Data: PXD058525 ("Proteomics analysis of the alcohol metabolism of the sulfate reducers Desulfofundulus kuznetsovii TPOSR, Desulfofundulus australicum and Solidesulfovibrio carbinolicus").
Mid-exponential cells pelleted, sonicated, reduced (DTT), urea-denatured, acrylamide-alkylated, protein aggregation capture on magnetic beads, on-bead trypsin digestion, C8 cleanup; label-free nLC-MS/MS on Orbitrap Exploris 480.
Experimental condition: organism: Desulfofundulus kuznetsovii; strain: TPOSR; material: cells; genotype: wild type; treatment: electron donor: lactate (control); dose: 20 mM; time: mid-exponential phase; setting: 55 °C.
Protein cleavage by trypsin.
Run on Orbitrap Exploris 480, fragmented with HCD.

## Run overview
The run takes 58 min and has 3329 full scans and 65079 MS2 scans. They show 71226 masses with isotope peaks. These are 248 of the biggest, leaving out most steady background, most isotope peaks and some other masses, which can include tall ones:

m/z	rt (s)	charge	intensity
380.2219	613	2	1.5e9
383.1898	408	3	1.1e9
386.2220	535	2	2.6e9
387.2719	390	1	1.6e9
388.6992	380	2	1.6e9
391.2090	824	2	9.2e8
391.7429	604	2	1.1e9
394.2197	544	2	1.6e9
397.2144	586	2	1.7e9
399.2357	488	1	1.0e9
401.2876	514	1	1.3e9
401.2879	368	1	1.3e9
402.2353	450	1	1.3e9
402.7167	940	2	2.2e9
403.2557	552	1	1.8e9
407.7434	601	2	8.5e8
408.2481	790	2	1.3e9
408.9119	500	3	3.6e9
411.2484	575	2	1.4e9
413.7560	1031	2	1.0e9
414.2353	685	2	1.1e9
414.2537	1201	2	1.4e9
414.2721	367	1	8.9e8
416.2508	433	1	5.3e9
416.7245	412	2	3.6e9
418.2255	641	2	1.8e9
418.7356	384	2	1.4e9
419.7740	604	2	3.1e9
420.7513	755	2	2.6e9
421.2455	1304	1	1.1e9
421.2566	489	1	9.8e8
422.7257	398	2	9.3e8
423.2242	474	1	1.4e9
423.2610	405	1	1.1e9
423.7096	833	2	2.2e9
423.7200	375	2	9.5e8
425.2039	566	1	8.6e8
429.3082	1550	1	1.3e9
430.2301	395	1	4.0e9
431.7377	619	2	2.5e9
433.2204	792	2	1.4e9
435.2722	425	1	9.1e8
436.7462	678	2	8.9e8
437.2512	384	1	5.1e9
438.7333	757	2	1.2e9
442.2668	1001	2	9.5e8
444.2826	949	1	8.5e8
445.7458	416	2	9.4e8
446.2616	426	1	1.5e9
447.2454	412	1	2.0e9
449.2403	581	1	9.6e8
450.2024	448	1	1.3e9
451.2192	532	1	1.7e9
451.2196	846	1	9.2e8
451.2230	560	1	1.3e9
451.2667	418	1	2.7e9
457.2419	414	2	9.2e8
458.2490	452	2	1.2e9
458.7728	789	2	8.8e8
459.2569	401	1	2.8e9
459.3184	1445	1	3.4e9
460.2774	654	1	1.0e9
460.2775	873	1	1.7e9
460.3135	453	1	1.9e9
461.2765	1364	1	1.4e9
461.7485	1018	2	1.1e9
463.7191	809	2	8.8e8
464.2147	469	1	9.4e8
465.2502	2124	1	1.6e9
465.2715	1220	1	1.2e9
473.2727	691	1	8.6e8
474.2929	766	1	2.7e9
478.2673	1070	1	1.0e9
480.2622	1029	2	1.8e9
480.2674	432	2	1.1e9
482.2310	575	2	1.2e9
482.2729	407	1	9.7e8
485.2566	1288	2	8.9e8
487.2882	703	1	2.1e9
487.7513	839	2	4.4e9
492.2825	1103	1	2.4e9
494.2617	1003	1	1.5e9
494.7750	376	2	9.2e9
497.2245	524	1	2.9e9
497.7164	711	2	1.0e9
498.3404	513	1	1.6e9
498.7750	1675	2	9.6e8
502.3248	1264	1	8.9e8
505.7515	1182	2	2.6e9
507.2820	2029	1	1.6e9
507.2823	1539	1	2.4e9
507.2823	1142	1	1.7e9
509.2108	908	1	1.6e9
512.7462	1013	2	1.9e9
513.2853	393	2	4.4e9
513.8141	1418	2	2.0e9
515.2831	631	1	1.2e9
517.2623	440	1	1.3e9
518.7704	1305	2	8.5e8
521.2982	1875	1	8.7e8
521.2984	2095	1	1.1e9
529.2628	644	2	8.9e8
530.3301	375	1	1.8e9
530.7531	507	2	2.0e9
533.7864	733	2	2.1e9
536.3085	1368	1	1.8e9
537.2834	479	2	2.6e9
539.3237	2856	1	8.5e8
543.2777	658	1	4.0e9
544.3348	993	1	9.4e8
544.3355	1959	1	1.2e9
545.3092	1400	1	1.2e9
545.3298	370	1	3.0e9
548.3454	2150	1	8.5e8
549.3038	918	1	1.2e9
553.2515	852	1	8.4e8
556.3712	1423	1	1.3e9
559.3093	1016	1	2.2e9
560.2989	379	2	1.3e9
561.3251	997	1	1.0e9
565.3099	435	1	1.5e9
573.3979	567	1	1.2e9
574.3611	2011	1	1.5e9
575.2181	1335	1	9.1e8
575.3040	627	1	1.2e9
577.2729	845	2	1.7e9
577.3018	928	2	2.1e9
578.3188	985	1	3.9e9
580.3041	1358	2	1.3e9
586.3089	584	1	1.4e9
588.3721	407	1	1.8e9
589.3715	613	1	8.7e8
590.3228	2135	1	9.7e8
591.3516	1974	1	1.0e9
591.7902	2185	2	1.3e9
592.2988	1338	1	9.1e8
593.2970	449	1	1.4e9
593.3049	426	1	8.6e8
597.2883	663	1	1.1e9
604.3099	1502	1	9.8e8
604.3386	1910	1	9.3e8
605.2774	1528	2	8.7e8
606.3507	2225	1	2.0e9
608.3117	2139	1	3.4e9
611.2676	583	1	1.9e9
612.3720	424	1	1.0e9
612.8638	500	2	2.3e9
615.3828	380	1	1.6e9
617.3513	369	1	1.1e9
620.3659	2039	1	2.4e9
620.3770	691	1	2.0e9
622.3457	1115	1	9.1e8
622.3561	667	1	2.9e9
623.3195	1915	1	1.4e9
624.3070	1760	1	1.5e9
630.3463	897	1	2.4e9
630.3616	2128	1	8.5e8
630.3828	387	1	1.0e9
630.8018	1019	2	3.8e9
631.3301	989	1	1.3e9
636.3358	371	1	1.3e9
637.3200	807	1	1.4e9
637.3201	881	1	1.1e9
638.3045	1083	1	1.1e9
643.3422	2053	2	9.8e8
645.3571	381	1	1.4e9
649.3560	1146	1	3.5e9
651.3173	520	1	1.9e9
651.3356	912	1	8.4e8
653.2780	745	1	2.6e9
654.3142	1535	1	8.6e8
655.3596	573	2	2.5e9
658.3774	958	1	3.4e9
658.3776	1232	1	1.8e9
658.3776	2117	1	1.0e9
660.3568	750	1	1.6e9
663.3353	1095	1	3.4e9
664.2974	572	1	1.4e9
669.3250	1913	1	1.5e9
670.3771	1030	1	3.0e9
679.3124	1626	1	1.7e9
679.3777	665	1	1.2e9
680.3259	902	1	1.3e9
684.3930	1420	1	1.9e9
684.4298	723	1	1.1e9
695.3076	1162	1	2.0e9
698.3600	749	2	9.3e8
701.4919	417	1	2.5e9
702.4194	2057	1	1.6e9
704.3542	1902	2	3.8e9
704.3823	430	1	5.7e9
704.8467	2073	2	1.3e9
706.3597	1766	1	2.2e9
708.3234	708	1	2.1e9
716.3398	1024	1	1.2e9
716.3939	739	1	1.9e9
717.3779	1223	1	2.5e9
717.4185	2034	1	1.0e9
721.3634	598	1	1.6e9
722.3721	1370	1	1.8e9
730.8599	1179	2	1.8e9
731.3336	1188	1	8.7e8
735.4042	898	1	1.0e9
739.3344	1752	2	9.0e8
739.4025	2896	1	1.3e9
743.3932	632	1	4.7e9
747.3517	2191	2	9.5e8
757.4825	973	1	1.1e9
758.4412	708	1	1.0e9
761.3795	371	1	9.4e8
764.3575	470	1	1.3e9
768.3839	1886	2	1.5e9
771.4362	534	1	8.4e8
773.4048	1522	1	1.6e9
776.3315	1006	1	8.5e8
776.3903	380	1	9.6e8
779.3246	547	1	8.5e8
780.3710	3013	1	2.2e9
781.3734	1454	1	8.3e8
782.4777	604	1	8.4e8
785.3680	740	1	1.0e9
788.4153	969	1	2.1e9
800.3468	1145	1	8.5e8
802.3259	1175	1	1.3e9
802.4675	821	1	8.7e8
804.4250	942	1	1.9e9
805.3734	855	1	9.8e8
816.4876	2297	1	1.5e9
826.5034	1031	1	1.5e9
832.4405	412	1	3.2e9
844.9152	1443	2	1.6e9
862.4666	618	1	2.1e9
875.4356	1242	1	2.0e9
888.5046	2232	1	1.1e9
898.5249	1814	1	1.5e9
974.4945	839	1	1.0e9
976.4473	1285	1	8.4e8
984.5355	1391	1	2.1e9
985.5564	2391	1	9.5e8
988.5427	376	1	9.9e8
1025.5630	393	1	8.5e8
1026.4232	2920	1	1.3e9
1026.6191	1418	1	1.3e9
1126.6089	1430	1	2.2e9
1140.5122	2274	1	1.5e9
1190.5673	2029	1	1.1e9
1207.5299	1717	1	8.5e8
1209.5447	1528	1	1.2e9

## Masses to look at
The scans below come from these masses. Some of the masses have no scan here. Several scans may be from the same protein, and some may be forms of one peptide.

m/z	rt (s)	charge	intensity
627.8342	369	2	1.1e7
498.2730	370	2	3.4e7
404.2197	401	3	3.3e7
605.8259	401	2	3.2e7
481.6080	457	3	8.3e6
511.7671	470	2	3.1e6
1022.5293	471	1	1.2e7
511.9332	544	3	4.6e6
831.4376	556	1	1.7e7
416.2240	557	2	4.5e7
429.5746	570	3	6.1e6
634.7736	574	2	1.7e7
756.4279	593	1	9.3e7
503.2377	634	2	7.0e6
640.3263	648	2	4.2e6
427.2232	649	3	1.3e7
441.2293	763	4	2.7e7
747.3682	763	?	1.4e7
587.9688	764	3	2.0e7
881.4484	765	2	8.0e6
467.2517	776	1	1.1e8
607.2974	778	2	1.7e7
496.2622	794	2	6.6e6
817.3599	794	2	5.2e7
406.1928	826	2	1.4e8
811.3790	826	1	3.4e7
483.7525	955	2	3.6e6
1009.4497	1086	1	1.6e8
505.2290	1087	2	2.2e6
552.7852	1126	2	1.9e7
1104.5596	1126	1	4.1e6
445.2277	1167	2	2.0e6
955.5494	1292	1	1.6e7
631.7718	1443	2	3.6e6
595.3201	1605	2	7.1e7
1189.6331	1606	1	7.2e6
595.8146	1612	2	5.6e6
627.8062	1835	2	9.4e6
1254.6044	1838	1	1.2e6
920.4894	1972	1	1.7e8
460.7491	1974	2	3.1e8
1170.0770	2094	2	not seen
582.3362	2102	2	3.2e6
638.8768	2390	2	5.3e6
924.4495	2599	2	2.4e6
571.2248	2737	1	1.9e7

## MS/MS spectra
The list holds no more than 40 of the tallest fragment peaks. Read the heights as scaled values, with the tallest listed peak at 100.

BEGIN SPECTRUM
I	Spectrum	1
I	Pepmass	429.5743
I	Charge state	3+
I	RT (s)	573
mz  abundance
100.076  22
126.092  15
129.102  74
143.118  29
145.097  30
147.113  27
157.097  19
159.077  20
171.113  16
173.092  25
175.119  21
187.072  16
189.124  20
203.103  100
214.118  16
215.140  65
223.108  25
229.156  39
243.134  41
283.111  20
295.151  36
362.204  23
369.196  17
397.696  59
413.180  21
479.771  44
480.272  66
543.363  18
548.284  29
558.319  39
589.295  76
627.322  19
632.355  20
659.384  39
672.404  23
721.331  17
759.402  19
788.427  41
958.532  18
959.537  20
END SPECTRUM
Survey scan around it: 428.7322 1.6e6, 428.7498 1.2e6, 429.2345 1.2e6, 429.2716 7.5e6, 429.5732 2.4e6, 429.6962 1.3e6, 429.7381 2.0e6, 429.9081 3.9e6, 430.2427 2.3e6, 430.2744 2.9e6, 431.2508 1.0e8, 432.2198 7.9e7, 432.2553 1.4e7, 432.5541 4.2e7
Sequences that fit:
1. ATGVGLEGGKIER [fairly high]
Source protein: TldD protein (SAMN02745219_01738, A0A1M6GHM3, Desulfofundulus thermosubterraneus)
Peak labels:
mz,ion
175.119,y1+
659.384,y6+
788.427,y7+
958.532,y9+
479.771,y9++
173.092,b2+
548.284,b12-NH3++
145.097,a2+
959.537,y9+ isotope

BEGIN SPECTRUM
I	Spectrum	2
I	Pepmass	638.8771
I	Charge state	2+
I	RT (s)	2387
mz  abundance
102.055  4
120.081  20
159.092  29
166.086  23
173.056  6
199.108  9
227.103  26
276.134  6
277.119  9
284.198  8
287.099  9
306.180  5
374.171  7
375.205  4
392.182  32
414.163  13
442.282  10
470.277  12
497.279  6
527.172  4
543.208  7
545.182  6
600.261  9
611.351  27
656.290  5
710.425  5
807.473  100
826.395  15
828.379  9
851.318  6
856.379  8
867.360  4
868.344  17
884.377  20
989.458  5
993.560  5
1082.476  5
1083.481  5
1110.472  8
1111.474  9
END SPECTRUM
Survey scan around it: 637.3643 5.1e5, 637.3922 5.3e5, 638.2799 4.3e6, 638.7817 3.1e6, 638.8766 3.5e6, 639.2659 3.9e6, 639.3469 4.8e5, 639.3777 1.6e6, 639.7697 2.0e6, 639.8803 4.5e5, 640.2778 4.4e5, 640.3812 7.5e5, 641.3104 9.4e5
Sequences that fit:
1. LGLWPVPPELR [fairly high]
Source protein: DNA-directed DNA polymerase (SAMN02745219_01380, A0A1M6F6J7, Desulfofundulus thermosubterraneus)
Peak labels:
mz,ion
611.351,y5+
306.180,y5++
710.425,y6+
807.473,y7+
993.560,y8+
497.279,y8++
284.198,b3+
470.277,b4+
442.282,a4+
102.055,Imm-E
159.092,Imm-W

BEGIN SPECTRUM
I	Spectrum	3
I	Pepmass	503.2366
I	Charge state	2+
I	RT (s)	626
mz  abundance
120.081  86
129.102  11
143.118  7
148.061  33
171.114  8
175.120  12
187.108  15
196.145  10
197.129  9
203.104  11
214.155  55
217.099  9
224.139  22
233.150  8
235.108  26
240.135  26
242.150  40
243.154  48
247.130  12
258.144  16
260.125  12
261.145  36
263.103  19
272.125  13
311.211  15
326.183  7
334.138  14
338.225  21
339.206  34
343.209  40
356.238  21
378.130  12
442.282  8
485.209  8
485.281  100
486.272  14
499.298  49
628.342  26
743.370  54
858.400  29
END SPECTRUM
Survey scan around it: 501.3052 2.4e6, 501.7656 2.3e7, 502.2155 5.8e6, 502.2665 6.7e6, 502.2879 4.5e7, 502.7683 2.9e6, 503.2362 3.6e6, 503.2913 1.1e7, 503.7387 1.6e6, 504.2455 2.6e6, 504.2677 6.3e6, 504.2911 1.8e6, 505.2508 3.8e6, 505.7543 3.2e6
Sequences that fit:
1. FDDEGVPAR [high]
Source protein: TldD protein (SAMN02745219_01738, A0A1M6GHM3, Desulfofundulus thermosubterraneus)
Peak labels:
mz,ion
175.120,y1+
343.209,y3+
442.282,y4+
499.298,y5+
628.342,y6+
743.370,y7+
858.400,y8+
263.103,b2+
378.130,b3+
326.183,y3-NH3+
235.108,a2+
120.081,Imm-F

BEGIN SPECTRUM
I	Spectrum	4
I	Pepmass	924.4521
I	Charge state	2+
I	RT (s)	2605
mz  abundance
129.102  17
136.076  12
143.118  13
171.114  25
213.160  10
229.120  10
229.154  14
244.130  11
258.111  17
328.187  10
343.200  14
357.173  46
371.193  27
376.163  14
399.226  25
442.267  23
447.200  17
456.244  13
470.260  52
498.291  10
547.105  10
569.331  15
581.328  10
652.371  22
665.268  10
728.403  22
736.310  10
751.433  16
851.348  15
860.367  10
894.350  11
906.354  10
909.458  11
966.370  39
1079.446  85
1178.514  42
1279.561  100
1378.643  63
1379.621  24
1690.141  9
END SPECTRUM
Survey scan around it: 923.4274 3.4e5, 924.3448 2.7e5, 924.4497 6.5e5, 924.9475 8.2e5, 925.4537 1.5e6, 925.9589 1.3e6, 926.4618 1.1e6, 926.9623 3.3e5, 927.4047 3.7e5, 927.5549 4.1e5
Sequences that fit:
1. VAADIVTVIDDASMAGHY [high]
Source protein: a variant or close relative of TldD protein (SAMN02745219_01738, A0A1M6GHM3, Desulfofundulus thermosubterraneus)
Peak labels:
mz,ion
376.163,y3+
447.200,y4+
665.268,y6+
736.310,y7+
851.348,y8+
966.370,y9+
1079.446,y10+
1178.514,y11+
1279.561,y12+
1378.643,y13+
171.114,b2+
357.173,b4+
470.260,b5+
569.331,b6+
652.371,b7-H2O+
751.433,b8-H2O+
143.118,a2+
442.267,a5+
213.160,IV internal
229.120,DI internal
258.111,AAD internal
328.187,DIV internal
371.193,AADI internal
399.226,ADIV internal
136.076,Imm-Y

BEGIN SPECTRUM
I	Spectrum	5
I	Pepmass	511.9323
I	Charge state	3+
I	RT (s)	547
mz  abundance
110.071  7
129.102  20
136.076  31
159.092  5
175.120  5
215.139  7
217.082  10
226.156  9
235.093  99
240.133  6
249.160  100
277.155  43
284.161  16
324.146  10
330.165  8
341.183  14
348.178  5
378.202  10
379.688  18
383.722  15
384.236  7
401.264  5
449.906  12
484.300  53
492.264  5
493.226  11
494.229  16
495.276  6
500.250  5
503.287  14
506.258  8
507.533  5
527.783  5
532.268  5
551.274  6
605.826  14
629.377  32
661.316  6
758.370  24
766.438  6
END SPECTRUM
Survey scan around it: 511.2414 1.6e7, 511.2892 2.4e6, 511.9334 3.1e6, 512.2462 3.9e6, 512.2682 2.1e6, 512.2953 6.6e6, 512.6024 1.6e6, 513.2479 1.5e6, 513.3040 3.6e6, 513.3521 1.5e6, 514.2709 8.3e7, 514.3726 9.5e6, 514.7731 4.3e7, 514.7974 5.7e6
Sequences that fit:
1. WHGVAPKPEEVER [high]
Source protein: Transketolase (SAMN02745218_00072, A0A1M4SBM5, Desulfofundulus australicus)
Peak labels:
mz,ion
175.120,y1+
532.268,y4+
661.316,y5+
758.370,y6+
379.688,y6++
492.264,y8++
527.783,y9++
605.826,y11++
449.906,y12+++
324.146,b2+
551.274,b5+
506.258,prec-NH3+++
110.071,Imm-H
159.092,Imm-W

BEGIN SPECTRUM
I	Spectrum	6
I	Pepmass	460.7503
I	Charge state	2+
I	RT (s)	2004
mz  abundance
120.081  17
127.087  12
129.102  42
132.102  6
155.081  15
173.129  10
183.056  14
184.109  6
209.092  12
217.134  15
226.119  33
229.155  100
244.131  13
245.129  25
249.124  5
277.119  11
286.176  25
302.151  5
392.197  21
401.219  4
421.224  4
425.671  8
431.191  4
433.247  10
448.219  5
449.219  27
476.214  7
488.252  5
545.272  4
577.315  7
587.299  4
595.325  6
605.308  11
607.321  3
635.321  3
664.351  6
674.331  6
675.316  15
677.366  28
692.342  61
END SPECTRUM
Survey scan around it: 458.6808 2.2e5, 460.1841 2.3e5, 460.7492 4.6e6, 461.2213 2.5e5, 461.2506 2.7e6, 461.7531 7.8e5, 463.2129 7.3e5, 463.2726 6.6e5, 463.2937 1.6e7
Sequences that fit:
1. DKPFFGPL [high]
Source protein: Nucleoside diphosphate kinase (ndk, A0A1M6DXY8, Desulfofundulus thermosubterraneus)
Peak labels:
mz,ion
132.102,y1+
229.155,y2+
286.176,y3+
433.247,y4+
677.366,y6+
244.131,b2+
488.252,b4+
635.321,b5+
692.342,b6+
226.119,b2-H2O+
674.331,b6-H2O+
675.316,b6-NH3+
607.321,a5+
664.351,a6+
127.087,GP-CO internal
155.081,GP internal
217.134,PF-CO internal
245.129,PF internal
302.151,FGP internal
392.197,PFF internal
449.219,PFFG internal
120.081,Imm-F

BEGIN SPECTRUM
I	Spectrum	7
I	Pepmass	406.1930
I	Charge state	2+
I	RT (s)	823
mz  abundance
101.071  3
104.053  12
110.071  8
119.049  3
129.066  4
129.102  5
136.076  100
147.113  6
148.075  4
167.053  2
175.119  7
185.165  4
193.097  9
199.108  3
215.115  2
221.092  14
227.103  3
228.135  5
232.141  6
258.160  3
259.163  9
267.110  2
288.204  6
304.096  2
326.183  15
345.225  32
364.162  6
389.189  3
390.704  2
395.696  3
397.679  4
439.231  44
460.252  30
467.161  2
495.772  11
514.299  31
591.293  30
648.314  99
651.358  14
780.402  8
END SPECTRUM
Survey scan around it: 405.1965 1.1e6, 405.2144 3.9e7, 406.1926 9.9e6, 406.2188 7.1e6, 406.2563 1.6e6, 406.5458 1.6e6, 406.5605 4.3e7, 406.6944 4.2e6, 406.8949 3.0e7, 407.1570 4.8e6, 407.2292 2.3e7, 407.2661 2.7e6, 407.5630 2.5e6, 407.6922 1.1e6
Sequences that fit:
1. YGMDIGR [high]
Source protein: Nucleoside diphosphate kinase (ndk, A0A1M6DXY8, Desulfofundulus thermosubterraneus)
Peak labels:
mz,ion
175.119,y1+
232.141,y2+
345.225,y3+
460.252,y4+
591.293,y5+
648.314,y6+
221.092,b2+
467.161,b4+
215.115,y2-NH3+
193.097,a2+
397.679,prec-NH3++
304.096,GMD internal
104.053,Imm-M
136.076,Imm-Y

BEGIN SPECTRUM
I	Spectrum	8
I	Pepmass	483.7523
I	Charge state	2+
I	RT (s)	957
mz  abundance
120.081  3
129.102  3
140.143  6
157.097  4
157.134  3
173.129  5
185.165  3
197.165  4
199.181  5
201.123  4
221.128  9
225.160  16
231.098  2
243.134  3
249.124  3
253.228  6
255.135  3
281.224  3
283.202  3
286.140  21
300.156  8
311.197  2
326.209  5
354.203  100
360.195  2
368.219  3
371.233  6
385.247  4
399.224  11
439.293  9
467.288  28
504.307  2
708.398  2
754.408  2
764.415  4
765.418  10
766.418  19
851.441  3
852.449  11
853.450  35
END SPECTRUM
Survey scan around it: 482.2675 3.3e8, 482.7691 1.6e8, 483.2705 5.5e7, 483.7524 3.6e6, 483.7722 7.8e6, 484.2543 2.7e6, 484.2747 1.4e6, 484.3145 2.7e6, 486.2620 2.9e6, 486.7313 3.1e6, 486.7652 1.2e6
Sequences that fit: not identified

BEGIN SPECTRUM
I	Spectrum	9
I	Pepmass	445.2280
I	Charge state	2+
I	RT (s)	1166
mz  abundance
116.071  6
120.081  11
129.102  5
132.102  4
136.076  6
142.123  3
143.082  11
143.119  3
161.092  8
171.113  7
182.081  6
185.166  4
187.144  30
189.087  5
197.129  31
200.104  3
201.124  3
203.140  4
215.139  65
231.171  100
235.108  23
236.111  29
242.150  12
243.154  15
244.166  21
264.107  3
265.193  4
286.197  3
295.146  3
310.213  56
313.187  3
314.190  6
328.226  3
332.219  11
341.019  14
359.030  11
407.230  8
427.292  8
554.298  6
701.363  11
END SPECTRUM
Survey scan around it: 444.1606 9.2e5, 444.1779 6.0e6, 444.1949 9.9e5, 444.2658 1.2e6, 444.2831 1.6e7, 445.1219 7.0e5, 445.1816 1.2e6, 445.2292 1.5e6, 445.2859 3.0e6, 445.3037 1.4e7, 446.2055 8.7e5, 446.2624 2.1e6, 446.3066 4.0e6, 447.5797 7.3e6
Sequences that fit:
1. STFFYPK [medium]
Source protein: Uncharacterized conserved protein, DUF1015 family (SAMN02745219_02445, A0A1M6IWM8, Desulfofundulus thermosubterraneus), if the peptide is right
Peak labels:
mz,ion
244.166,y2+
407.230,y3+
554.298,y4+
701.363,y5+
189.087,b2+
129.102,y1-H2O+
161.092,a2+
120.081,Imm-F
136.076,Imm-Y

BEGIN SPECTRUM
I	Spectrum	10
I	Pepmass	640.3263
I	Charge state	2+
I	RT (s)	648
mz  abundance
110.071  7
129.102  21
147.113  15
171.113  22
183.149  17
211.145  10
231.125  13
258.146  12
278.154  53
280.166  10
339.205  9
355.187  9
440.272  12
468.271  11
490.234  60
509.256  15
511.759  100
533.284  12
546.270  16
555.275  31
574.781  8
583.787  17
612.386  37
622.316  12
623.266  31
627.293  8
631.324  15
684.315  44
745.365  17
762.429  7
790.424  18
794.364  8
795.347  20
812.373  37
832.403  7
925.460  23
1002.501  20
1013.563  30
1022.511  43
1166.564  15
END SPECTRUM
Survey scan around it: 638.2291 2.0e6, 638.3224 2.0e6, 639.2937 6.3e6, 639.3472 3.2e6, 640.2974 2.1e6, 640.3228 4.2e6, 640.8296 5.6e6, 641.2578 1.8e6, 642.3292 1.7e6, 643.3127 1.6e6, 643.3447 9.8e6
Sequences that fit:
1. LGSPLQGHPDMK [high]
Source protein: Transketolase (SAMN02745218_00072, A0A1M4SBM5, Desulfofundulus australicus)
Peak labels:
mz,ion
147.113,y1+
278.154,y2+
490.234,y4+
627.293,y5+
684.315,y6+
812.373,y7+
925.460,y8+
1022.511,y9+
511.759,y9++
555.275,y10++
1166.564,y11+
583.787,y11++
171.113,b2+
258.146,b3+
790.424,b8+
1002.501,b10+
129.102,y1-H2O+
794.364,y7-H2O+
795.347,y7-NH3+
546.270,y10-H2O++
574.781,y11-H2O++
762.429,a8+
631.324,prec-H2O++
183.149,PL-CO internal
211.145,PL internal
339.205,PLQ internal
533.284,PLQGH internal
110.071,Imm-H

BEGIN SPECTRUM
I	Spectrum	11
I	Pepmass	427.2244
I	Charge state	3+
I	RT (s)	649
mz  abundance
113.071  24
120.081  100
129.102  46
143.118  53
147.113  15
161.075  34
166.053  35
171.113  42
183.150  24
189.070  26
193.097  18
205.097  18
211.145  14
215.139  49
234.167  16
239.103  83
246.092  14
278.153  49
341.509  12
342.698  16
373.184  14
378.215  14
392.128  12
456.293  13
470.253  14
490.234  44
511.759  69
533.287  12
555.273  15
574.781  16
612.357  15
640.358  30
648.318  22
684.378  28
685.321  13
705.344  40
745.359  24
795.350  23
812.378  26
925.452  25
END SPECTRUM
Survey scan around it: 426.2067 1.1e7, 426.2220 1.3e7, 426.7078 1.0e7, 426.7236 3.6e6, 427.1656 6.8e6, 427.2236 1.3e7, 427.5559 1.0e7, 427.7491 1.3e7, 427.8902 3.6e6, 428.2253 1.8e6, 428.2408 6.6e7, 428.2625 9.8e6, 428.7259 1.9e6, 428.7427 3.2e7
The same neutral mass as scan 10, at another charge and at about the same time. Shared peaks include that scan's b2+, y1+, y2+, y4+, y7+, y8+, y9++ and y10++.
Sequences that fit:
1. LGSPLQGHPDMK [fairly high]
Source protein: Transketolase (SAMN02745218_00072, A0A1M4SBM5, Desulfofundulus australicus)
Peak labels:
mz,ion
147.113,y1+
278.153,y2+
490.234,y4+
812.378,y7+
925.452,y8+
511.759,y9++
341.509,y9+++
555.273,y10++
171.113,b2+
129.102,y1-H2O+
795.350,y7-NH3+
574.781,y11-H2O++
143.118,a2+
533.287,PLQGH internal

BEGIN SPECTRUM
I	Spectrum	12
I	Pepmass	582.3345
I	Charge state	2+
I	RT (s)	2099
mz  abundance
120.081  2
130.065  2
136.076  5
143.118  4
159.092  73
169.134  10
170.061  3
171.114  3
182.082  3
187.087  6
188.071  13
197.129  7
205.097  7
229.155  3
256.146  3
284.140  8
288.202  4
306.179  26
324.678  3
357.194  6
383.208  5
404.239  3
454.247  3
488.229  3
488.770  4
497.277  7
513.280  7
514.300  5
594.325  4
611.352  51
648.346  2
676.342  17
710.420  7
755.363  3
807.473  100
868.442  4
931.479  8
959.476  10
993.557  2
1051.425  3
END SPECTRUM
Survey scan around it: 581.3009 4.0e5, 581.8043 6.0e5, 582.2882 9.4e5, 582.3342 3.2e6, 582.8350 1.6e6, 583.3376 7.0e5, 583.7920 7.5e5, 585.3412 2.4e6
Relative to scan 2, this peptide measures about 113.09 Da lighter. The peaks in common include scan 2's y5+, y5++, y6+, y7+, y8+ and y8++. Moved by the same mass: that scan's b3+ to 171.114 (b2+ here), b4+ to 357.194 (b3+ here).
Sequences that fit:
1. GLWPVPPELR [high]
Source protein: DNA-directed DNA polymerase (SAMN02745219_01380, A0A1M6F6J7, Desulfofundulus thermosubterraneus)
Peak labels:
mz,ion
288.202,y2+
514.300,y4+
611.352,y5+
306.179,y5++
710.420,y6+
807.473,y7+
404.239,y7++
993.557,y8+
497.277,y8++
171.114,b2+
357.194,b3+
454.247,b4+
594.325,y5-NH3+
488.770,y8-NH3++
143.118,a2+
169.134,PV-CO internal
197.129,PV internal
256.146,WP-CO internal
284.140,WP internal
383.208,WPV internal
159.092,Imm-W

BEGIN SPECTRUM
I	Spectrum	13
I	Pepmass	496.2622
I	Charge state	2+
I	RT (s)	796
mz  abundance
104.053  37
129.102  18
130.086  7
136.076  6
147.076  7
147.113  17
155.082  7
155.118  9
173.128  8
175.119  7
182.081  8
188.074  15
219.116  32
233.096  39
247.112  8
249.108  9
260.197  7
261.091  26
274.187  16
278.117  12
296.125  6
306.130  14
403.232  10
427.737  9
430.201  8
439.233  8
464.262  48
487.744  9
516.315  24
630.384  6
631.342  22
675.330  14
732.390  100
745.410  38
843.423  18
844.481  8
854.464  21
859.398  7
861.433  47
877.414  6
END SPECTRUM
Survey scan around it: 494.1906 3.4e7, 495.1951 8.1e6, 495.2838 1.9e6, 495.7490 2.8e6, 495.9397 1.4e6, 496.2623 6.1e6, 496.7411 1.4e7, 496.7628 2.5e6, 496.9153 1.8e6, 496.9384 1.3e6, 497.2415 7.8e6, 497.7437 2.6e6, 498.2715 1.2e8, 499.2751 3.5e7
Sequences that fit:
1. M(ox)VDEQLLK [fairly high]
Source protein: TldD protein (SAMN02745219_01738, A0A1M6GHM3, Desulfofundulus thermosubterraneus)
Peak labels:
mz,ion
147.113,y1+
260.197,y2+
630.384,y5+
745.410,y6+
844.481,y7+
247.112,b2+
129.102,y1-H2O+
130.086,y1-NH3+
219.116,a2+
464.262,prec-CH4SO++
487.744,prec-NH3++
104.053,Imm-M

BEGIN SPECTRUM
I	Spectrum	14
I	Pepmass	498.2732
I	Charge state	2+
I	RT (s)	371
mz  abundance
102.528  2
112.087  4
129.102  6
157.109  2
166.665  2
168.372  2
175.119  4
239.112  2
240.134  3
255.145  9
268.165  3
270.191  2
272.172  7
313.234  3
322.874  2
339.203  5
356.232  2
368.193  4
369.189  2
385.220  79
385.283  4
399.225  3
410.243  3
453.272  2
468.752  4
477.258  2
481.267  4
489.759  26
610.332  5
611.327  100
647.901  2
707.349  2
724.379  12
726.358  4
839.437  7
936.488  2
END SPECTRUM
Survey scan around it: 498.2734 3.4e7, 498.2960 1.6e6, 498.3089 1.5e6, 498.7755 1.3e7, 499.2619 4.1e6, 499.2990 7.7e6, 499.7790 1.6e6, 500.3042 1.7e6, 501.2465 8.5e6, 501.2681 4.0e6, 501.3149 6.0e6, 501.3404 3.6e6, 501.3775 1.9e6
Sequences that fit:
1. RLDPQNPR [medium]
2. RIDPQNPR [very low]
These differ only by I and L, which have the same mass.
Source protein: Transketolase (SAMN02745218_00072, A0A1M4SBM5, Desulfofundulus australicus)
Peak labels (top candidate):
mz,ion
175.119,y1+
272.172,y2+
611.327,y5+
726.358,y6+
839.437,y7+
270.191,b2+
385.220,b3+
610.332,b5+
724.379,b6+
157.109,y1-H2O+
255.145,y2-NH3+
369.189,y3-NH3+
368.193,b3-NH3+
707.349,b6-NH3+
489.759,prec-NH3++
112.087,Imm-R-NH3

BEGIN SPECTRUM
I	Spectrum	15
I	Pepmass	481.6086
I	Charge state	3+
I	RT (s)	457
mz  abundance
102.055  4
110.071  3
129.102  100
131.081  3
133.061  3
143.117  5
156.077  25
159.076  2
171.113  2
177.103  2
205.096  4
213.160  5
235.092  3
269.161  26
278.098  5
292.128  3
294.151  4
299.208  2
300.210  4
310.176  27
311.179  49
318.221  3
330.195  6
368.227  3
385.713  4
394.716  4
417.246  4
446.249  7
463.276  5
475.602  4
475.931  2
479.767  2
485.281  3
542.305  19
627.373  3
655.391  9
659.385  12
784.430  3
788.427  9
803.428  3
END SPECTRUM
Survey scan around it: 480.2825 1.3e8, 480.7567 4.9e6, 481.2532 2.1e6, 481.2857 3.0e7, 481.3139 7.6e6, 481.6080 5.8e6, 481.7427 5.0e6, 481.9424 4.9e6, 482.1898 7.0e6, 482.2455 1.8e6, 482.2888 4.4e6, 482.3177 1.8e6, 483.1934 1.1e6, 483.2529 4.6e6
Compared with scan 1, this peptide measures about 156.10 Da heavier. The peaks in common include that scan's y6+, y7+ and y9++.
Sequences that fit:
1. RATGVGLEGGKIER [fairly high]
Source protein: TldD protein (SAMN02745219_01738, A0A1M6GHM3, Desulfofundulus thermosubterraneus)
Peak labels:
mz,ion
417.246,y3+
659.385,y6+
330.195,y6++
788.427,y7+
394.716,y7++
479.767,y9++
485.281,b5+
542.305,b6+
655.391,b7+
784.430,b8+
385.713,y7-H2O++
311.179,b3-H2O+
475.602,prec-H2O+++
475.931,prec-NH3+++
299.208,GKI internal
102.055,Imm-E

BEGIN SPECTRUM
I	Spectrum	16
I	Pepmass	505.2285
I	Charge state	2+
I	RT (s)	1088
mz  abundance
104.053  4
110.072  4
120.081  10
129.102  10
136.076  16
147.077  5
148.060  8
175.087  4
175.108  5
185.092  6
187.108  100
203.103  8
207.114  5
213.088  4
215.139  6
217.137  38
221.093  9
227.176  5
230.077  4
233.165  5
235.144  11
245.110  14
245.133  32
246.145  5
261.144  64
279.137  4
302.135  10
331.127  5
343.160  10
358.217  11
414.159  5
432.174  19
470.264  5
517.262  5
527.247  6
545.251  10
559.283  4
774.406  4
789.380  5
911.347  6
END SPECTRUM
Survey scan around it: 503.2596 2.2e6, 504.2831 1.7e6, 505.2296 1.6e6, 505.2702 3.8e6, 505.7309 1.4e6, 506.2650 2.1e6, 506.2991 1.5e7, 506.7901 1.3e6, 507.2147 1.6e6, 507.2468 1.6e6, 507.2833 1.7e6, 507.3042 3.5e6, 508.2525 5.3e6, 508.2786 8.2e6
Sequences that fit:
1. TTNDLYDPA [fairly high]
Source protein: DUF2922 domain-containing protein (SAMN02745219_02187, A0A1M6I1Y4, Desulfofundulus thermosubterraneus)
Peak labels:
mz,ion
187.108,y2+
302.135,y3+
203.103,b2+
432.174,b4+
545.251,b5+
185.092,b2-H2O+
414.159,b4-H2O+
527.247,b5-H2O+
175.108,a2+
517.262,a5+
331.127,TND internal
343.160,NDL internal
136.076,Imm-Y

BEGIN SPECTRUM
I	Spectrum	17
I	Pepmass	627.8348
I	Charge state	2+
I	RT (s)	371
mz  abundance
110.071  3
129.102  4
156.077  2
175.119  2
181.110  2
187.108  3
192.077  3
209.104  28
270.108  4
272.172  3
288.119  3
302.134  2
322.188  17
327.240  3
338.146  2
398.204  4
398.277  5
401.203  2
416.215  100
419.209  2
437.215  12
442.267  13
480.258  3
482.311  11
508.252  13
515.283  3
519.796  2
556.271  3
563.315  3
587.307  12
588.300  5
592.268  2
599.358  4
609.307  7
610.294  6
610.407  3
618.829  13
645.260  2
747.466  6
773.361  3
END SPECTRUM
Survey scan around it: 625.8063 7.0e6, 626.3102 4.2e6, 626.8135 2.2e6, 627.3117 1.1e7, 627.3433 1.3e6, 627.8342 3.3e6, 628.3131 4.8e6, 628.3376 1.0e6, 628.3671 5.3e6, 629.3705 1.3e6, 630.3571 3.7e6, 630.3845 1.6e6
Sequences that fit:
1. ESYQHKPIPR [high]
Source protein: TldD protein (SAMN02745219_01738, A0A1M6GHM3, Desulfofundulus thermosubterraneus)
Peak labels:
mz,ion
175.119,y1+
272.172,y2+
482.311,y4+
610.407,y5+
747.466,y6+
519.796,y8++
563.315,y9++
645.260,b5+
773.361,b6+
618.829,prec-H2O++
110.071,Imm-H

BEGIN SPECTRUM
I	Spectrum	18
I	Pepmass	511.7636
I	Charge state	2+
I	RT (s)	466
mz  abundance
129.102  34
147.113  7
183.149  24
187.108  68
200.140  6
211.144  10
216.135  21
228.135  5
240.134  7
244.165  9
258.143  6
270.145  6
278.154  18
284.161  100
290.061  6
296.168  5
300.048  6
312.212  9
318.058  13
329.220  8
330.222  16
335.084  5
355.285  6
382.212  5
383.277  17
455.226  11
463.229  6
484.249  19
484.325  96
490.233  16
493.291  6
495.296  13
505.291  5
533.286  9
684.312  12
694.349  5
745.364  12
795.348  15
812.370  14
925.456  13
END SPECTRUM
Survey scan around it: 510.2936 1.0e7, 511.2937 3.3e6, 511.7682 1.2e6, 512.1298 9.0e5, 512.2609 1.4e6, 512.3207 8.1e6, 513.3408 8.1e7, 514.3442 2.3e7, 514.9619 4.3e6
Against scan 10, the neutral mass is about 257.13 Da lighter. The peaks in common include that scan's y1+, y2+, y4+, y6+, y7+ and y8+. Moved by the same mass: that scan's b8+ to 533.286 (b5+ here), b10+ to 745.364 (b7+ here).
Sequences that fit:
1. PLQGHPDMK [fairly high]
Source protein: Transketolase (SAMN02745218_00072, A0A1M4SBM5, Desulfofundulus australicus)
Peak labels:
mz,ion
147.113,y1+
278.154,y2+
490.233,y4+
684.312,y6+
812.370,y7+
925.456,y8+
463.229,y8++
211.144,b2+
533.286,b5+
745.364,b7+
129.102,y1-H2O+
795.348,y7-NH3+
258.143,b5-H2O++
183.149,a2+
505.291,a5+

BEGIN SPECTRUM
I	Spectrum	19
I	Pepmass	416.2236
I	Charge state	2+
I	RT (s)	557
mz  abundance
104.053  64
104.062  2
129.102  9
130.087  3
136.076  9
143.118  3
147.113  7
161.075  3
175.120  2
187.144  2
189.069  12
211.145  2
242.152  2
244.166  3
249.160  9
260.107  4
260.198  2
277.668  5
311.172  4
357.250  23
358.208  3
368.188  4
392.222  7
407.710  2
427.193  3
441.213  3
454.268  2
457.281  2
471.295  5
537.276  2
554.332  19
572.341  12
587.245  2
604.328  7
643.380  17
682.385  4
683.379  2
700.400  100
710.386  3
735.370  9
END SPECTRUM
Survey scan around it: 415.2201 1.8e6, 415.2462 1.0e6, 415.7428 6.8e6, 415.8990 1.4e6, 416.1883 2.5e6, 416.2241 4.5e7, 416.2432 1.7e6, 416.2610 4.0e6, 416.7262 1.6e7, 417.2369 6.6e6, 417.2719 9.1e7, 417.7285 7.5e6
Sequences that fit:
1. MGATNPLK [high]
Source protein: Nucleoside diphosphate kinase (ndk, A0A1M6DXY8, Desulfofundulus thermosubterraneus)
Peak labels:
mz,ion
147.113,y1+
260.198,y2+
357.250,y3+
471.295,y4+
572.341,y5+
643.380,y6+
700.400,y7+
189.069,b2+
260.107,b3+
129.102,y1-H2O+
130.087,y1-NH3+
454.268,y4-NH3+
554.332,y5-H2O+
277.668,y5-H2O++
682.385,y7-H2O+
683.379,y7-NH3+
161.075,a2+
407.710,prec-NH3++
211.145,PL internal
104.053,Imm-M

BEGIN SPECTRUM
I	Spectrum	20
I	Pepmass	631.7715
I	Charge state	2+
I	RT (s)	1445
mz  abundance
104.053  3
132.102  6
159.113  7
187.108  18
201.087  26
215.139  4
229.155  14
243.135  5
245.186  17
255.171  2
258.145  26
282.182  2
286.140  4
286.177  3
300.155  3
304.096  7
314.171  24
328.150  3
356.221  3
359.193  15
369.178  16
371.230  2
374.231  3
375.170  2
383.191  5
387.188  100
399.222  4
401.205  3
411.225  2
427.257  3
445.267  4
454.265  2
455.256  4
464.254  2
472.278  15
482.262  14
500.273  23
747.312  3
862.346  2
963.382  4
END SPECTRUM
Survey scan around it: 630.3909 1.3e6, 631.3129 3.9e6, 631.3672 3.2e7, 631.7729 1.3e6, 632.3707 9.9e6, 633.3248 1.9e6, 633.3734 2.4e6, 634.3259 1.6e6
Sequences that fit:
1. GELTDYMYDR [low]
Source protein: TldD protein (SAMN02745219_01738, A0A1M6GHM3, Desulfofundulus thermosubterraneus), if the peptide is right
Peak labels:
mz,ion
747.312,y5+
862.346,y6+
963.382,y7+
300.155,b3+
401.205,b4+
383.191,b4-H2O+
104.053,Imm-M

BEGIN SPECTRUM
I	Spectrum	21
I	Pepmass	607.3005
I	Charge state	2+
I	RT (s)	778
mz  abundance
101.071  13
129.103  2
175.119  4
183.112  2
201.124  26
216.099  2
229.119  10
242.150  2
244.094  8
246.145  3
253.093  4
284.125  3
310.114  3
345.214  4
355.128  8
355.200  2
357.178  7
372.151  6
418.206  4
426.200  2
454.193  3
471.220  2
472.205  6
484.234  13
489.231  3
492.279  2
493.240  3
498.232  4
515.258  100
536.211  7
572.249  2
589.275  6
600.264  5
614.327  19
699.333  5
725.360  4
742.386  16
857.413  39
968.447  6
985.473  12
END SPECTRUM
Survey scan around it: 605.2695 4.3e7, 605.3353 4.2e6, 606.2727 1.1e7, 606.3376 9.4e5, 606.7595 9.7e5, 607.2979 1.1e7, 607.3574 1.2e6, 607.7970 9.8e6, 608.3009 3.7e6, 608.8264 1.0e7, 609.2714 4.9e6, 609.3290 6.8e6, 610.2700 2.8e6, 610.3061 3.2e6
Sequences that fit:
1. DLQDQVPGGER [fairly high]
Source protein: Uncharacterized protein (SAMN02745218_00194, A0A1M4T0G9, Desulfofundulus australicus)
Peak labels:
mz,ion
175.119,y1+
418.206,y4+
515.258,y5+
614.327,y6+
742.386,y7+
857.413,y8+
985.473,y9+
493.240,y9++
229.119,b2+
357.178,b3+
472.205,b4+
600.264,b5+
699.333,b6+
498.232,y5-NH3+
725.360,y7-NH3+
968.447,y9-NH3+
484.234,y9-H2O++
454.193,b4-H2O+
201.124,a2+
216.099,QD-CO internal
242.150,LQ internal
244.094,QD internal
372.151,QDQ internal
471.220,QDQV internal
101.071,Imm-Q

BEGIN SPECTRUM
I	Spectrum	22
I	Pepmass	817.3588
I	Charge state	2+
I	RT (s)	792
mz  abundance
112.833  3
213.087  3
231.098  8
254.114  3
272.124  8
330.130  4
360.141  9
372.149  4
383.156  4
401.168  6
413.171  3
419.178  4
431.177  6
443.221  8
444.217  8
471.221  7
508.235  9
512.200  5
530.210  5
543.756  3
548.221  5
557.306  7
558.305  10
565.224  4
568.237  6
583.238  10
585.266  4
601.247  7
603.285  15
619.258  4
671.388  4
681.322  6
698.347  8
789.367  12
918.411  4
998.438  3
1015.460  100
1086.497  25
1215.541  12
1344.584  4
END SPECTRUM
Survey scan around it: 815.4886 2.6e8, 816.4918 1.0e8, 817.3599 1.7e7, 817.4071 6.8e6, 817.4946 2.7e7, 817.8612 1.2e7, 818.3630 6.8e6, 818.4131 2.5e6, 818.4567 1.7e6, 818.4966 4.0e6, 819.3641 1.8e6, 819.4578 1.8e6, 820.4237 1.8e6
Sequences that fit:
1. STTEEAPEWGNQER [high]
Source protein: CO-methylating acetyl-CoA synthase corrinoid iron-sulfur protein small subunit /acetyl-CoA decarbonylase/synthase delta subunit (SAMN02745219_00977, A0A1M6DMW6, Desulfofundulus thermosubterraneus)
Peak labels:
mz,ion
603.285,y5+
789.367,y6+
918.411,y7+
1015.460,y8+
508.235,y8++
1086.497,y9+
543.756,y9++
1215.541,y10+
1344.584,y11+
419.178,b4+
548.221,b5+
619.258,b6+
998.438,y8-NH3+
272.124,b3-H2O+
401.168,b4-H2O+
530.210,b5-H2O+
601.247,b6-H2O+
213.087,TE-H2O internal
231.098,TE internal
330.130,EEA internal
360.141,TEE internal
372.149,NQE internal
431.177,TEEA internal

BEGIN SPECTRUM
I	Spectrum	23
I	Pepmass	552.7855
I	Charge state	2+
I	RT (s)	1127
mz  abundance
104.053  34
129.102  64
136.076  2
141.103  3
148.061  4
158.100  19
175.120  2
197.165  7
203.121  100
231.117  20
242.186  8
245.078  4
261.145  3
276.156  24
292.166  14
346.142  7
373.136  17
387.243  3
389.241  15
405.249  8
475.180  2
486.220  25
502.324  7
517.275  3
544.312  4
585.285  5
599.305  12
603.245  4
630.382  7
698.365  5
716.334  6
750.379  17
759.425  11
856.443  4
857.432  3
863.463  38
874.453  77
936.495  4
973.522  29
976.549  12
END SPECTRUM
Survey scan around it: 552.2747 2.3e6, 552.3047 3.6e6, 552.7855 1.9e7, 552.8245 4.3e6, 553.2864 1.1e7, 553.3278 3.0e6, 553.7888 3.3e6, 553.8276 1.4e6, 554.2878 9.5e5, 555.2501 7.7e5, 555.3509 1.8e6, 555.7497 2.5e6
Sequences that fit:
1. MVDEQLLKE [high]
Source protein: TldD protein (SAMN02745219_01738, A0A1M6GHM3, Desulfofundulus thermosubterraneus)
Peak labels:
mz,ion
148.061,y1+
276.156,y2+
389.241,y3+
502.324,y4+
630.382,y5+
759.425,y6+
874.453,y7+
973.522,y8+
231.117,b2+
346.142,b3+
603.245,b5+
716.334,b6+
856.443,y7-H2O+
857.432,y7-NH3+
203.121,a2+
242.186,LK internal
245.078,DE internal
373.136,DEQ internal
486.220,DEQL internal
104.053,Imm-M

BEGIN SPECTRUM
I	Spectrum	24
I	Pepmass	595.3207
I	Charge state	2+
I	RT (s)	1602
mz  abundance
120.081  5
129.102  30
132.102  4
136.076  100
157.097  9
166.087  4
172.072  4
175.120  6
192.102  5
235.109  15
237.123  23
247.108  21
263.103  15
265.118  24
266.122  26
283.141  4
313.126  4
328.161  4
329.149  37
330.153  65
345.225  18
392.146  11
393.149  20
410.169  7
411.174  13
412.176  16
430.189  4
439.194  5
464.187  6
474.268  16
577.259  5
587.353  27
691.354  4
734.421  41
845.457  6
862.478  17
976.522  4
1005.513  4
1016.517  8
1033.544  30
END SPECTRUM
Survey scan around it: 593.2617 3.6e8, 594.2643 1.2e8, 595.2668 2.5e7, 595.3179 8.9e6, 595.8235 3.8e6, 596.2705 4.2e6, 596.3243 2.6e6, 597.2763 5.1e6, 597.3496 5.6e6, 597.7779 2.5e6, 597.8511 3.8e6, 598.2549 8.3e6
Sequences that fit:
1. GVGNQFLEGIR [high]
Source protein: Ribosome-binding ATPase YchF (ychF, A0A1M6IJ80, Desulfofundulus thermosubterraneus)
Peak labels:
mz,ion
175.120,y1+
345.225,y3+
474.268,y4+
587.353,y5+
734.421,y6+
862.478,y7+
976.522,y8+
1033.544,y9+
157.097,b2+
328.161,b4+
845.457,y7-NH3+
1016.517,y9-NH3+
439.194,b5-NH3+
129.102,a2+
120.081,Imm-F

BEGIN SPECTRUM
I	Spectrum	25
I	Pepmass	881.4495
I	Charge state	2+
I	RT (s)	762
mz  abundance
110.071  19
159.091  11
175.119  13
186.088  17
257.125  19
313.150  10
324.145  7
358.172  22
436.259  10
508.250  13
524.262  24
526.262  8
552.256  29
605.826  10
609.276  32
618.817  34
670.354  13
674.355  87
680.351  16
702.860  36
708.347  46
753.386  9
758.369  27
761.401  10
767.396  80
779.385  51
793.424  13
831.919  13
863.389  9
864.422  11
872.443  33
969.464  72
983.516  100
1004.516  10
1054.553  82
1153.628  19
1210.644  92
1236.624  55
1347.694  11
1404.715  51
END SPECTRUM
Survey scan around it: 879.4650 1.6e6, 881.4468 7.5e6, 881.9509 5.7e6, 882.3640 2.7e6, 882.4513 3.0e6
Against scan 5, this peptide measures about 228.11 Da heavier. Recurring here: that scan's y1+, y6+ and y11++. Shifted by that mass: that scan's b2+ to 552.256 (b4+ here), b5+ to 779.385 (b7+ here).
Sequences that fit:
1. VEWHGVAPKPEEVER [high]
Source protein: Transketolase (SAMN02745218_00072, A0A1M4SBM5, Desulfofundulus australicus)
Peak labels:
mz,ion
175.119,y1+
758.369,y6+
983.516,y8+
1054.553,y9+
1153.628,y10+
1210.644,y11+
605.826,y11++
1347.694,y12+
674.355,y12++
767.396,y13++
831.919,y14++
552.256,b4+
609.276,b5+
708.347,b6+
779.385,b7+
524.262,a4+
680.351,a6+
872.443,prec-H2O++
324.145,WH internal
110.071,Imm-H
159.091,Imm-W

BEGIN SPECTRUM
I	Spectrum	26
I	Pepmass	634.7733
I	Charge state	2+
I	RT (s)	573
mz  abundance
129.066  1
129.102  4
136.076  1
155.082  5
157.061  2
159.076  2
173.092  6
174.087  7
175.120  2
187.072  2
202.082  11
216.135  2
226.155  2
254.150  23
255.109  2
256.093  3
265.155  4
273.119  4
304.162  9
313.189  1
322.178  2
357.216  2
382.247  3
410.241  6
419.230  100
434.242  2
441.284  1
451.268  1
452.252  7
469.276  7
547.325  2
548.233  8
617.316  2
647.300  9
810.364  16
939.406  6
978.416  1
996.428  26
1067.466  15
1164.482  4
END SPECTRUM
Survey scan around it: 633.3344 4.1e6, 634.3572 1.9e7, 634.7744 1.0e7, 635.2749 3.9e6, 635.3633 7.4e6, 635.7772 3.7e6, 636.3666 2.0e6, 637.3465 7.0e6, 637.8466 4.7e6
Sequences that fit:
1. NSAGEYVEDER [high]
Source protein: TldD protein (SAMN02745219_01738, A0A1M6GHM3, Desulfofundulus thermosubterraneus)
Peak labels:
mz,ion
175.120,y1+
304.162,y2+
548.233,y4+
647.300,y5+
810.364,y6+
939.406,y7+
996.428,y8+
1067.466,y9+
202.082,b2+
273.119,b3+
978.416,y8-H2O+
255.109,b3-H2O+
256.093,b3-NH3+
174.087,a2+
136.076,Imm-Y

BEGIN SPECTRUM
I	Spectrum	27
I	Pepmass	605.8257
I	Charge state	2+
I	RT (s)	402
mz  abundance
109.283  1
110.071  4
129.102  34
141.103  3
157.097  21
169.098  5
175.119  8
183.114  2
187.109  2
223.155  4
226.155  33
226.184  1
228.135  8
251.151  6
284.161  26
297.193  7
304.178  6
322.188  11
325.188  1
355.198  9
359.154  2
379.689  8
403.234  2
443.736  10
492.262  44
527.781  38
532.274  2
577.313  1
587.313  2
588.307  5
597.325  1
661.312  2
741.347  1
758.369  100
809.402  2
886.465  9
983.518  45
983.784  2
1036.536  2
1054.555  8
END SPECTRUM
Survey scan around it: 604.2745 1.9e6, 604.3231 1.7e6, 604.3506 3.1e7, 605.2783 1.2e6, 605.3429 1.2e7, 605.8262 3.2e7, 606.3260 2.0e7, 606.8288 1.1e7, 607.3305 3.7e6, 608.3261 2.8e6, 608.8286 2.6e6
Relative to scan 5, the neutral mass is about 323.14 Da lighter. The peaks in common include scan 5's y1+, y4+, y5+, y6+, y6++, y8++ and y9++. Moved by the same mass: that scan's b5+ to 228.135 (b3+ here).
Sequences that fit:
1. GVAPKPEEVER [high]
Source protein: Transketolase (SAMN02745218_00072, A0A1M4SBM5, Desulfofundulus australicus)
Peak labels:
mz,ion
175.119,y1+
403.234,y3+
532.274,y4+
661.312,y5+
758.369,y6+
379.689,y6++
886.465,y7+
443.736,y7++
983.518,y8+
492.262,y8++
1054.555,y9+
527.781,y9++
577.313,y10++
157.097,b2+
228.135,b3+
325.188,b4+
1036.536,b10+
741.347,y6-NH3+
129.102,a2+
297.193,a4+
141.103,AP-CO internal
169.098,AP internal
226.155,PK internal
355.198,KPE internal

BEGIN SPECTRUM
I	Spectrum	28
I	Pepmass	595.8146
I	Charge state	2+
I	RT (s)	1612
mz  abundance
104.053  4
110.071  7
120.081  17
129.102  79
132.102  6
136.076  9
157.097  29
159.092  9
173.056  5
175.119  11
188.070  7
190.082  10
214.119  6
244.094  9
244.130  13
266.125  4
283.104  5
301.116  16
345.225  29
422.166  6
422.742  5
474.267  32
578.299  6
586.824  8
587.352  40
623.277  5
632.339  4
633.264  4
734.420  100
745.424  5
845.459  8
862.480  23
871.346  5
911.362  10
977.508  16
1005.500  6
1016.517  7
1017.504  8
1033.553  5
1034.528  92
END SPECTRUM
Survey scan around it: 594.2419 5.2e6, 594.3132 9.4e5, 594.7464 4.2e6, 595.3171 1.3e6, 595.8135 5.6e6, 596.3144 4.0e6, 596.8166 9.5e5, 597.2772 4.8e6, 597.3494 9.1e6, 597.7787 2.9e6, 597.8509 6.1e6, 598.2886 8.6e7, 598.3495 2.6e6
Against scan 24, the neutral mass is about 0.99 Da heavier. Recurring here: that scan's b2+, y1+, y3+, y4+, y5+, y6+ and y7+. Shifted by that mass: that scan's y8+ to 977.508, y9+ to 1034.528.
Sequences that fit:
1. GVGN(deam)QFLEGIR [high]
Source protein: Ribosome-binding ATPase YchF (ychF, A0A1M6IJ80, Desulfofundulus thermosubterraneus)
Peak labels:
mz,ion
175.119,y1+
345.225,y3+
474.267,y4+
587.352,y5+
734.420,y6+
862.480,y7+
977.508,y8+
1034.528,y9+
157.097,b2+
214.119,b3+
845.459,y7-NH3+
422.742,y7-H2O++
1017.504,y9-NH3+
129.102,a2+
173.056,GN(deam) internal
244.094,N(deam)Q internal
301.116,GN(deam)Q internal
120.081,Imm-F

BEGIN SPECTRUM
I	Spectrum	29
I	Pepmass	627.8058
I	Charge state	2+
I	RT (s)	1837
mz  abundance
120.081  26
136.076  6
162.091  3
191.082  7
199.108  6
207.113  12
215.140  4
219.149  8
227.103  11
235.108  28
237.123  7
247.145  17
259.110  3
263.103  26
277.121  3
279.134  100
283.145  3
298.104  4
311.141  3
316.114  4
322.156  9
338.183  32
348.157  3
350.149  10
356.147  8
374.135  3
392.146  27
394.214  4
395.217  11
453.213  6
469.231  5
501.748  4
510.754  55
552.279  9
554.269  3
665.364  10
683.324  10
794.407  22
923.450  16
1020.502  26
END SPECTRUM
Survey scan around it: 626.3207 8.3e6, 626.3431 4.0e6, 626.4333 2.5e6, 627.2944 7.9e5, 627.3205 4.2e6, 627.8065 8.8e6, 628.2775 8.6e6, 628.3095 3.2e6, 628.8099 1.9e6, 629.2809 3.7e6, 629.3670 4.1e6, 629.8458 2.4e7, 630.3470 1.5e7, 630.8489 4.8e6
Sequences that fit:
1. FSPEELVDYR [high]
Source protein: Nucleoside diphosphate kinase (ndk, A0A1M6DXY8, Desulfofundulus thermosubterraneus)
Peak labels:
mz,ion
338.183,y2+
453.213,y3+
552.279,y4+
665.364,y5+
794.407,y6+
923.450,y7+
1020.502,y8+
510.754,y8++
554.269,y9++
235.108,b2+
501.748,y8-H2O++
207.113,a2+
199.108,PE-CO internal
227.103,PE internal
356.147,PEE internal
469.231,PEEL internal
683.324,PEELVD internal
120.081,Imm-F
136.076,Imm-Y

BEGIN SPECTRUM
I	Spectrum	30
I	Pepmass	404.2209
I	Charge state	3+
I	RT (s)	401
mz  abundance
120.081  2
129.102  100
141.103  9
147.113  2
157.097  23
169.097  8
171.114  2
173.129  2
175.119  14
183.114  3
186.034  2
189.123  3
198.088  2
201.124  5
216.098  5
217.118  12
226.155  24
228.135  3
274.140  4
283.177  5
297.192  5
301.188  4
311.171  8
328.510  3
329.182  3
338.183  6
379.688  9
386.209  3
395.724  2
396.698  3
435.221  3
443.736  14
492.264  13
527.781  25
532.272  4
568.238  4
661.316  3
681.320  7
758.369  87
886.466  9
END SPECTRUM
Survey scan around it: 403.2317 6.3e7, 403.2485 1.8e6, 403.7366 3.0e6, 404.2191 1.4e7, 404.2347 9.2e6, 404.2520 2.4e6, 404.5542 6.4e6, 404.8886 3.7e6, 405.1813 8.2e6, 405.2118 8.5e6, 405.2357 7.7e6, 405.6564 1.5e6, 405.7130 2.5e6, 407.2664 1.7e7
The same neutral mass as scan 27, in a different charge state and at about the same time. Shared peaks include scan 27's y4+, y5+, y6+, y6++, y7+, y7++, y8++ and y9++.
Sequences that fit:
1. GVAPKPEEVER [high]
Source protein: Transketolase (SAMN02745218_00072, A0A1M4SBM5, Desulfofundulus australicus)
Peak labels:
mz,ion
175.119,y1+
532.272,y4+
661.316,y5+
758.369,y6+
379.688,y6++
886.466,y7+
443.736,y7++
492.264,y8++
328.510,y8+++
527.781,y9++
157.097,b2+
228.135,b3+
435.221,y7-NH3++
129.102,a2+
141.103,AP-CO internal
169.097,AP internal
171.114,VA internal
226.155,PK internal
297.192,APK internal

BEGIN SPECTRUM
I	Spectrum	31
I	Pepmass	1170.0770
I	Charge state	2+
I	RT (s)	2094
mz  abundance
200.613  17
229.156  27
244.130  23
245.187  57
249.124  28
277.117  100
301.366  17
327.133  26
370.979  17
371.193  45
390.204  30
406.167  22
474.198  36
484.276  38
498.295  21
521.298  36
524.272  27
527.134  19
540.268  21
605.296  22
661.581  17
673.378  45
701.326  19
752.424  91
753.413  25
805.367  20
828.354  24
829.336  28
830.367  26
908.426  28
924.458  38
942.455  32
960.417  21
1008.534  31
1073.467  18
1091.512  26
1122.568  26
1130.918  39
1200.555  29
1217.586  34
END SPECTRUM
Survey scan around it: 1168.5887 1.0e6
Sequences that fit: not identified

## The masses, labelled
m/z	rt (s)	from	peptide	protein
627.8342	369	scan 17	ESYQHKPIPR	TldD protein (A0A1M6GHM3)
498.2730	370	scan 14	RLDPQNPR (I or L uncertain)	Transketolase (A0A1M4SBM5)
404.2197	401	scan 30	GVAPKPEEVER	Transketolase (A0A1M4SBM5)
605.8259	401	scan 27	GVAPKPEEVER	Transketolase (A0A1M4SBM5)
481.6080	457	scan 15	RATGVGLEGGKIER	TldD protein (A0A1M6GHM3)
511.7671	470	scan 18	PLQGHPDMK	Transketolase (A0A1M4SBM5)
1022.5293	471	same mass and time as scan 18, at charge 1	PLQGHPDMK	Transketolase (A0A1M4SBM5)
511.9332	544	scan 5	WHGVAPKPEEVER	Transketolase (A0A1M4SBM5)
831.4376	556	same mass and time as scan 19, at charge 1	MGATNPLK	ndk
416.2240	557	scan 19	MGATNPLK	ndk
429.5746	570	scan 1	ATGVGLEGGKIER	TldD protein (A0A1M6GHM3)
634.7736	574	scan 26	NSAGEYVEDER	TldD protein (A0A1M6GHM3)
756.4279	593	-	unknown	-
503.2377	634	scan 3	FDDEGVPAR	TldD protein (A0A1M6GHM3)
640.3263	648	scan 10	LGSPLQGHPDMK	Transketolase (A0A1M4SBM5)
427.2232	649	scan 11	LGSPLQGHPDMK	Transketolase (A0A1M4SBM5)
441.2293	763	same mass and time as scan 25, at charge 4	VEWHGVAPKPEEVER	Transketolase (A0A1M4SBM5)
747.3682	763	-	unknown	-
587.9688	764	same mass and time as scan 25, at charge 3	VEWHGVAPKPEEVER	Transketolase (A0A1M4SBM5)
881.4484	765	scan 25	VEWHGVAPKPEEVER	Transketolase (A0A1M4SBM5)
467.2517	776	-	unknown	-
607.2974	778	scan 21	DLQDQVPGGER	Uncharacterized protein (A0A1M4T0G9)
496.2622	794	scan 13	M(ox)VDEQLLK	TldD protein (A0A1M6GHM3)
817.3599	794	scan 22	STTEEAPEWGNQER	CO-methylating acetyl-CoA synthase corrinoid iron-sulfur protein small subunit /acetyl-CoA decarbonylase/synthase delta subunit (A0A1M6DMW6)
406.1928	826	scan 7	YGMDIGR	ndk
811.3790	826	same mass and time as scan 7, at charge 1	YGMDIGR	ndk
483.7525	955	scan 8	unknown	-
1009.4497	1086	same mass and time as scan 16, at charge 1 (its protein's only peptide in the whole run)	TTNDLYDPA	DUF2922 domain-containing protein (A0A1M6I1Y4) (rests on one peptide)
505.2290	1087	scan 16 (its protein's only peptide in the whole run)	TTNDLYDPA	DUF2922 domain-containing protein (A0A1M6I1Y4) (rests on one peptide)
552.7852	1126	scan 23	MVDEQLLKE	TldD protein (A0A1M6GHM3)
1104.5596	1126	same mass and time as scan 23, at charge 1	MVDEQLLKE	TldD protein (A0A1M6GHM3)
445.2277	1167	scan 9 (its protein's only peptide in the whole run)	STFFYPK (uncertain)	Uncharacterized conserved protein, DUF1015 family (A0A1M6IWM8), if the peptide is right (rests on one peptide)
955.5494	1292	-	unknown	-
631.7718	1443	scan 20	GELTDYMYDR (uncertain)	TldD protein (A0A1M6GHM3), if the peptide is right
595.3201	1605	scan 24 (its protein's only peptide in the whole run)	GVGNQFLEGIR	ychF (rests on one peptide)
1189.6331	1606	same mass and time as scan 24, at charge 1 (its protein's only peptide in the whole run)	GVGNQFLEGIR	ychF (rests on one peptide)
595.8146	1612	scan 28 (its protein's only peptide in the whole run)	GVGN(deam)QFLEGIR	ychF (rests on one peptide)
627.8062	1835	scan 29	FSPEELVDYR	ndk
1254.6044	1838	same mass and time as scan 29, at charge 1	FSPEELVDYR	ndk
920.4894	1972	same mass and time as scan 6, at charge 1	DKPFFGPL	ndk
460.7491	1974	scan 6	DKPFFGPL	ndk
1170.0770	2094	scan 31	unknown	-
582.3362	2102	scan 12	GLWPVPPELR	DNA-directed DNA polymerase (A0A1M6F6J7)
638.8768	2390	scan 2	LGLWPVPPELR	DNA-directed DNA polymerase (A0A1M6F6J7)
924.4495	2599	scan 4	VAADIVTVIDDASMAGHY	a variant or close relative of TldD protein (A0A1M6GHM3)
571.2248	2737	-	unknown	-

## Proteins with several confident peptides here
- Scans 1, 3, 4, 13, 15, 17, 23 and 26: 8 peptides of TldD protein (SAMN02745219_01738, A0A1M6GHM3, Desulfofundulus thermosubterraneus) or of its close relatives. Scan 20 may belong here too.
- Scans 2 and 12: 2 peptides of DNA-directed DNA polymerase (SAMN02745219_01380, A0A1M6F6J7, Desulfofundulus thermosubterraneus). These scans cover residues 323-333 of its 593 residues.
- Scans 5, 10, 11, 14, 18, 25, 27 and 30: 6 peptides of Transketolase (SAMN02745218_00072, A0A1M4SBM5, Desulfofundulus australicus). These scans cover residues 51-58, 97-108 and 252-266 of its 272 residues.
- Scans 6, 7, 19 and 29: 4 peptides of Nucleoside diphosphate kinase (ndk, A0A1M6DXY8, Desulfofundulus thermosubterraneus). These scans cover residues 54-61, 88-95, 105-111 and 131-140 of its 149 residues.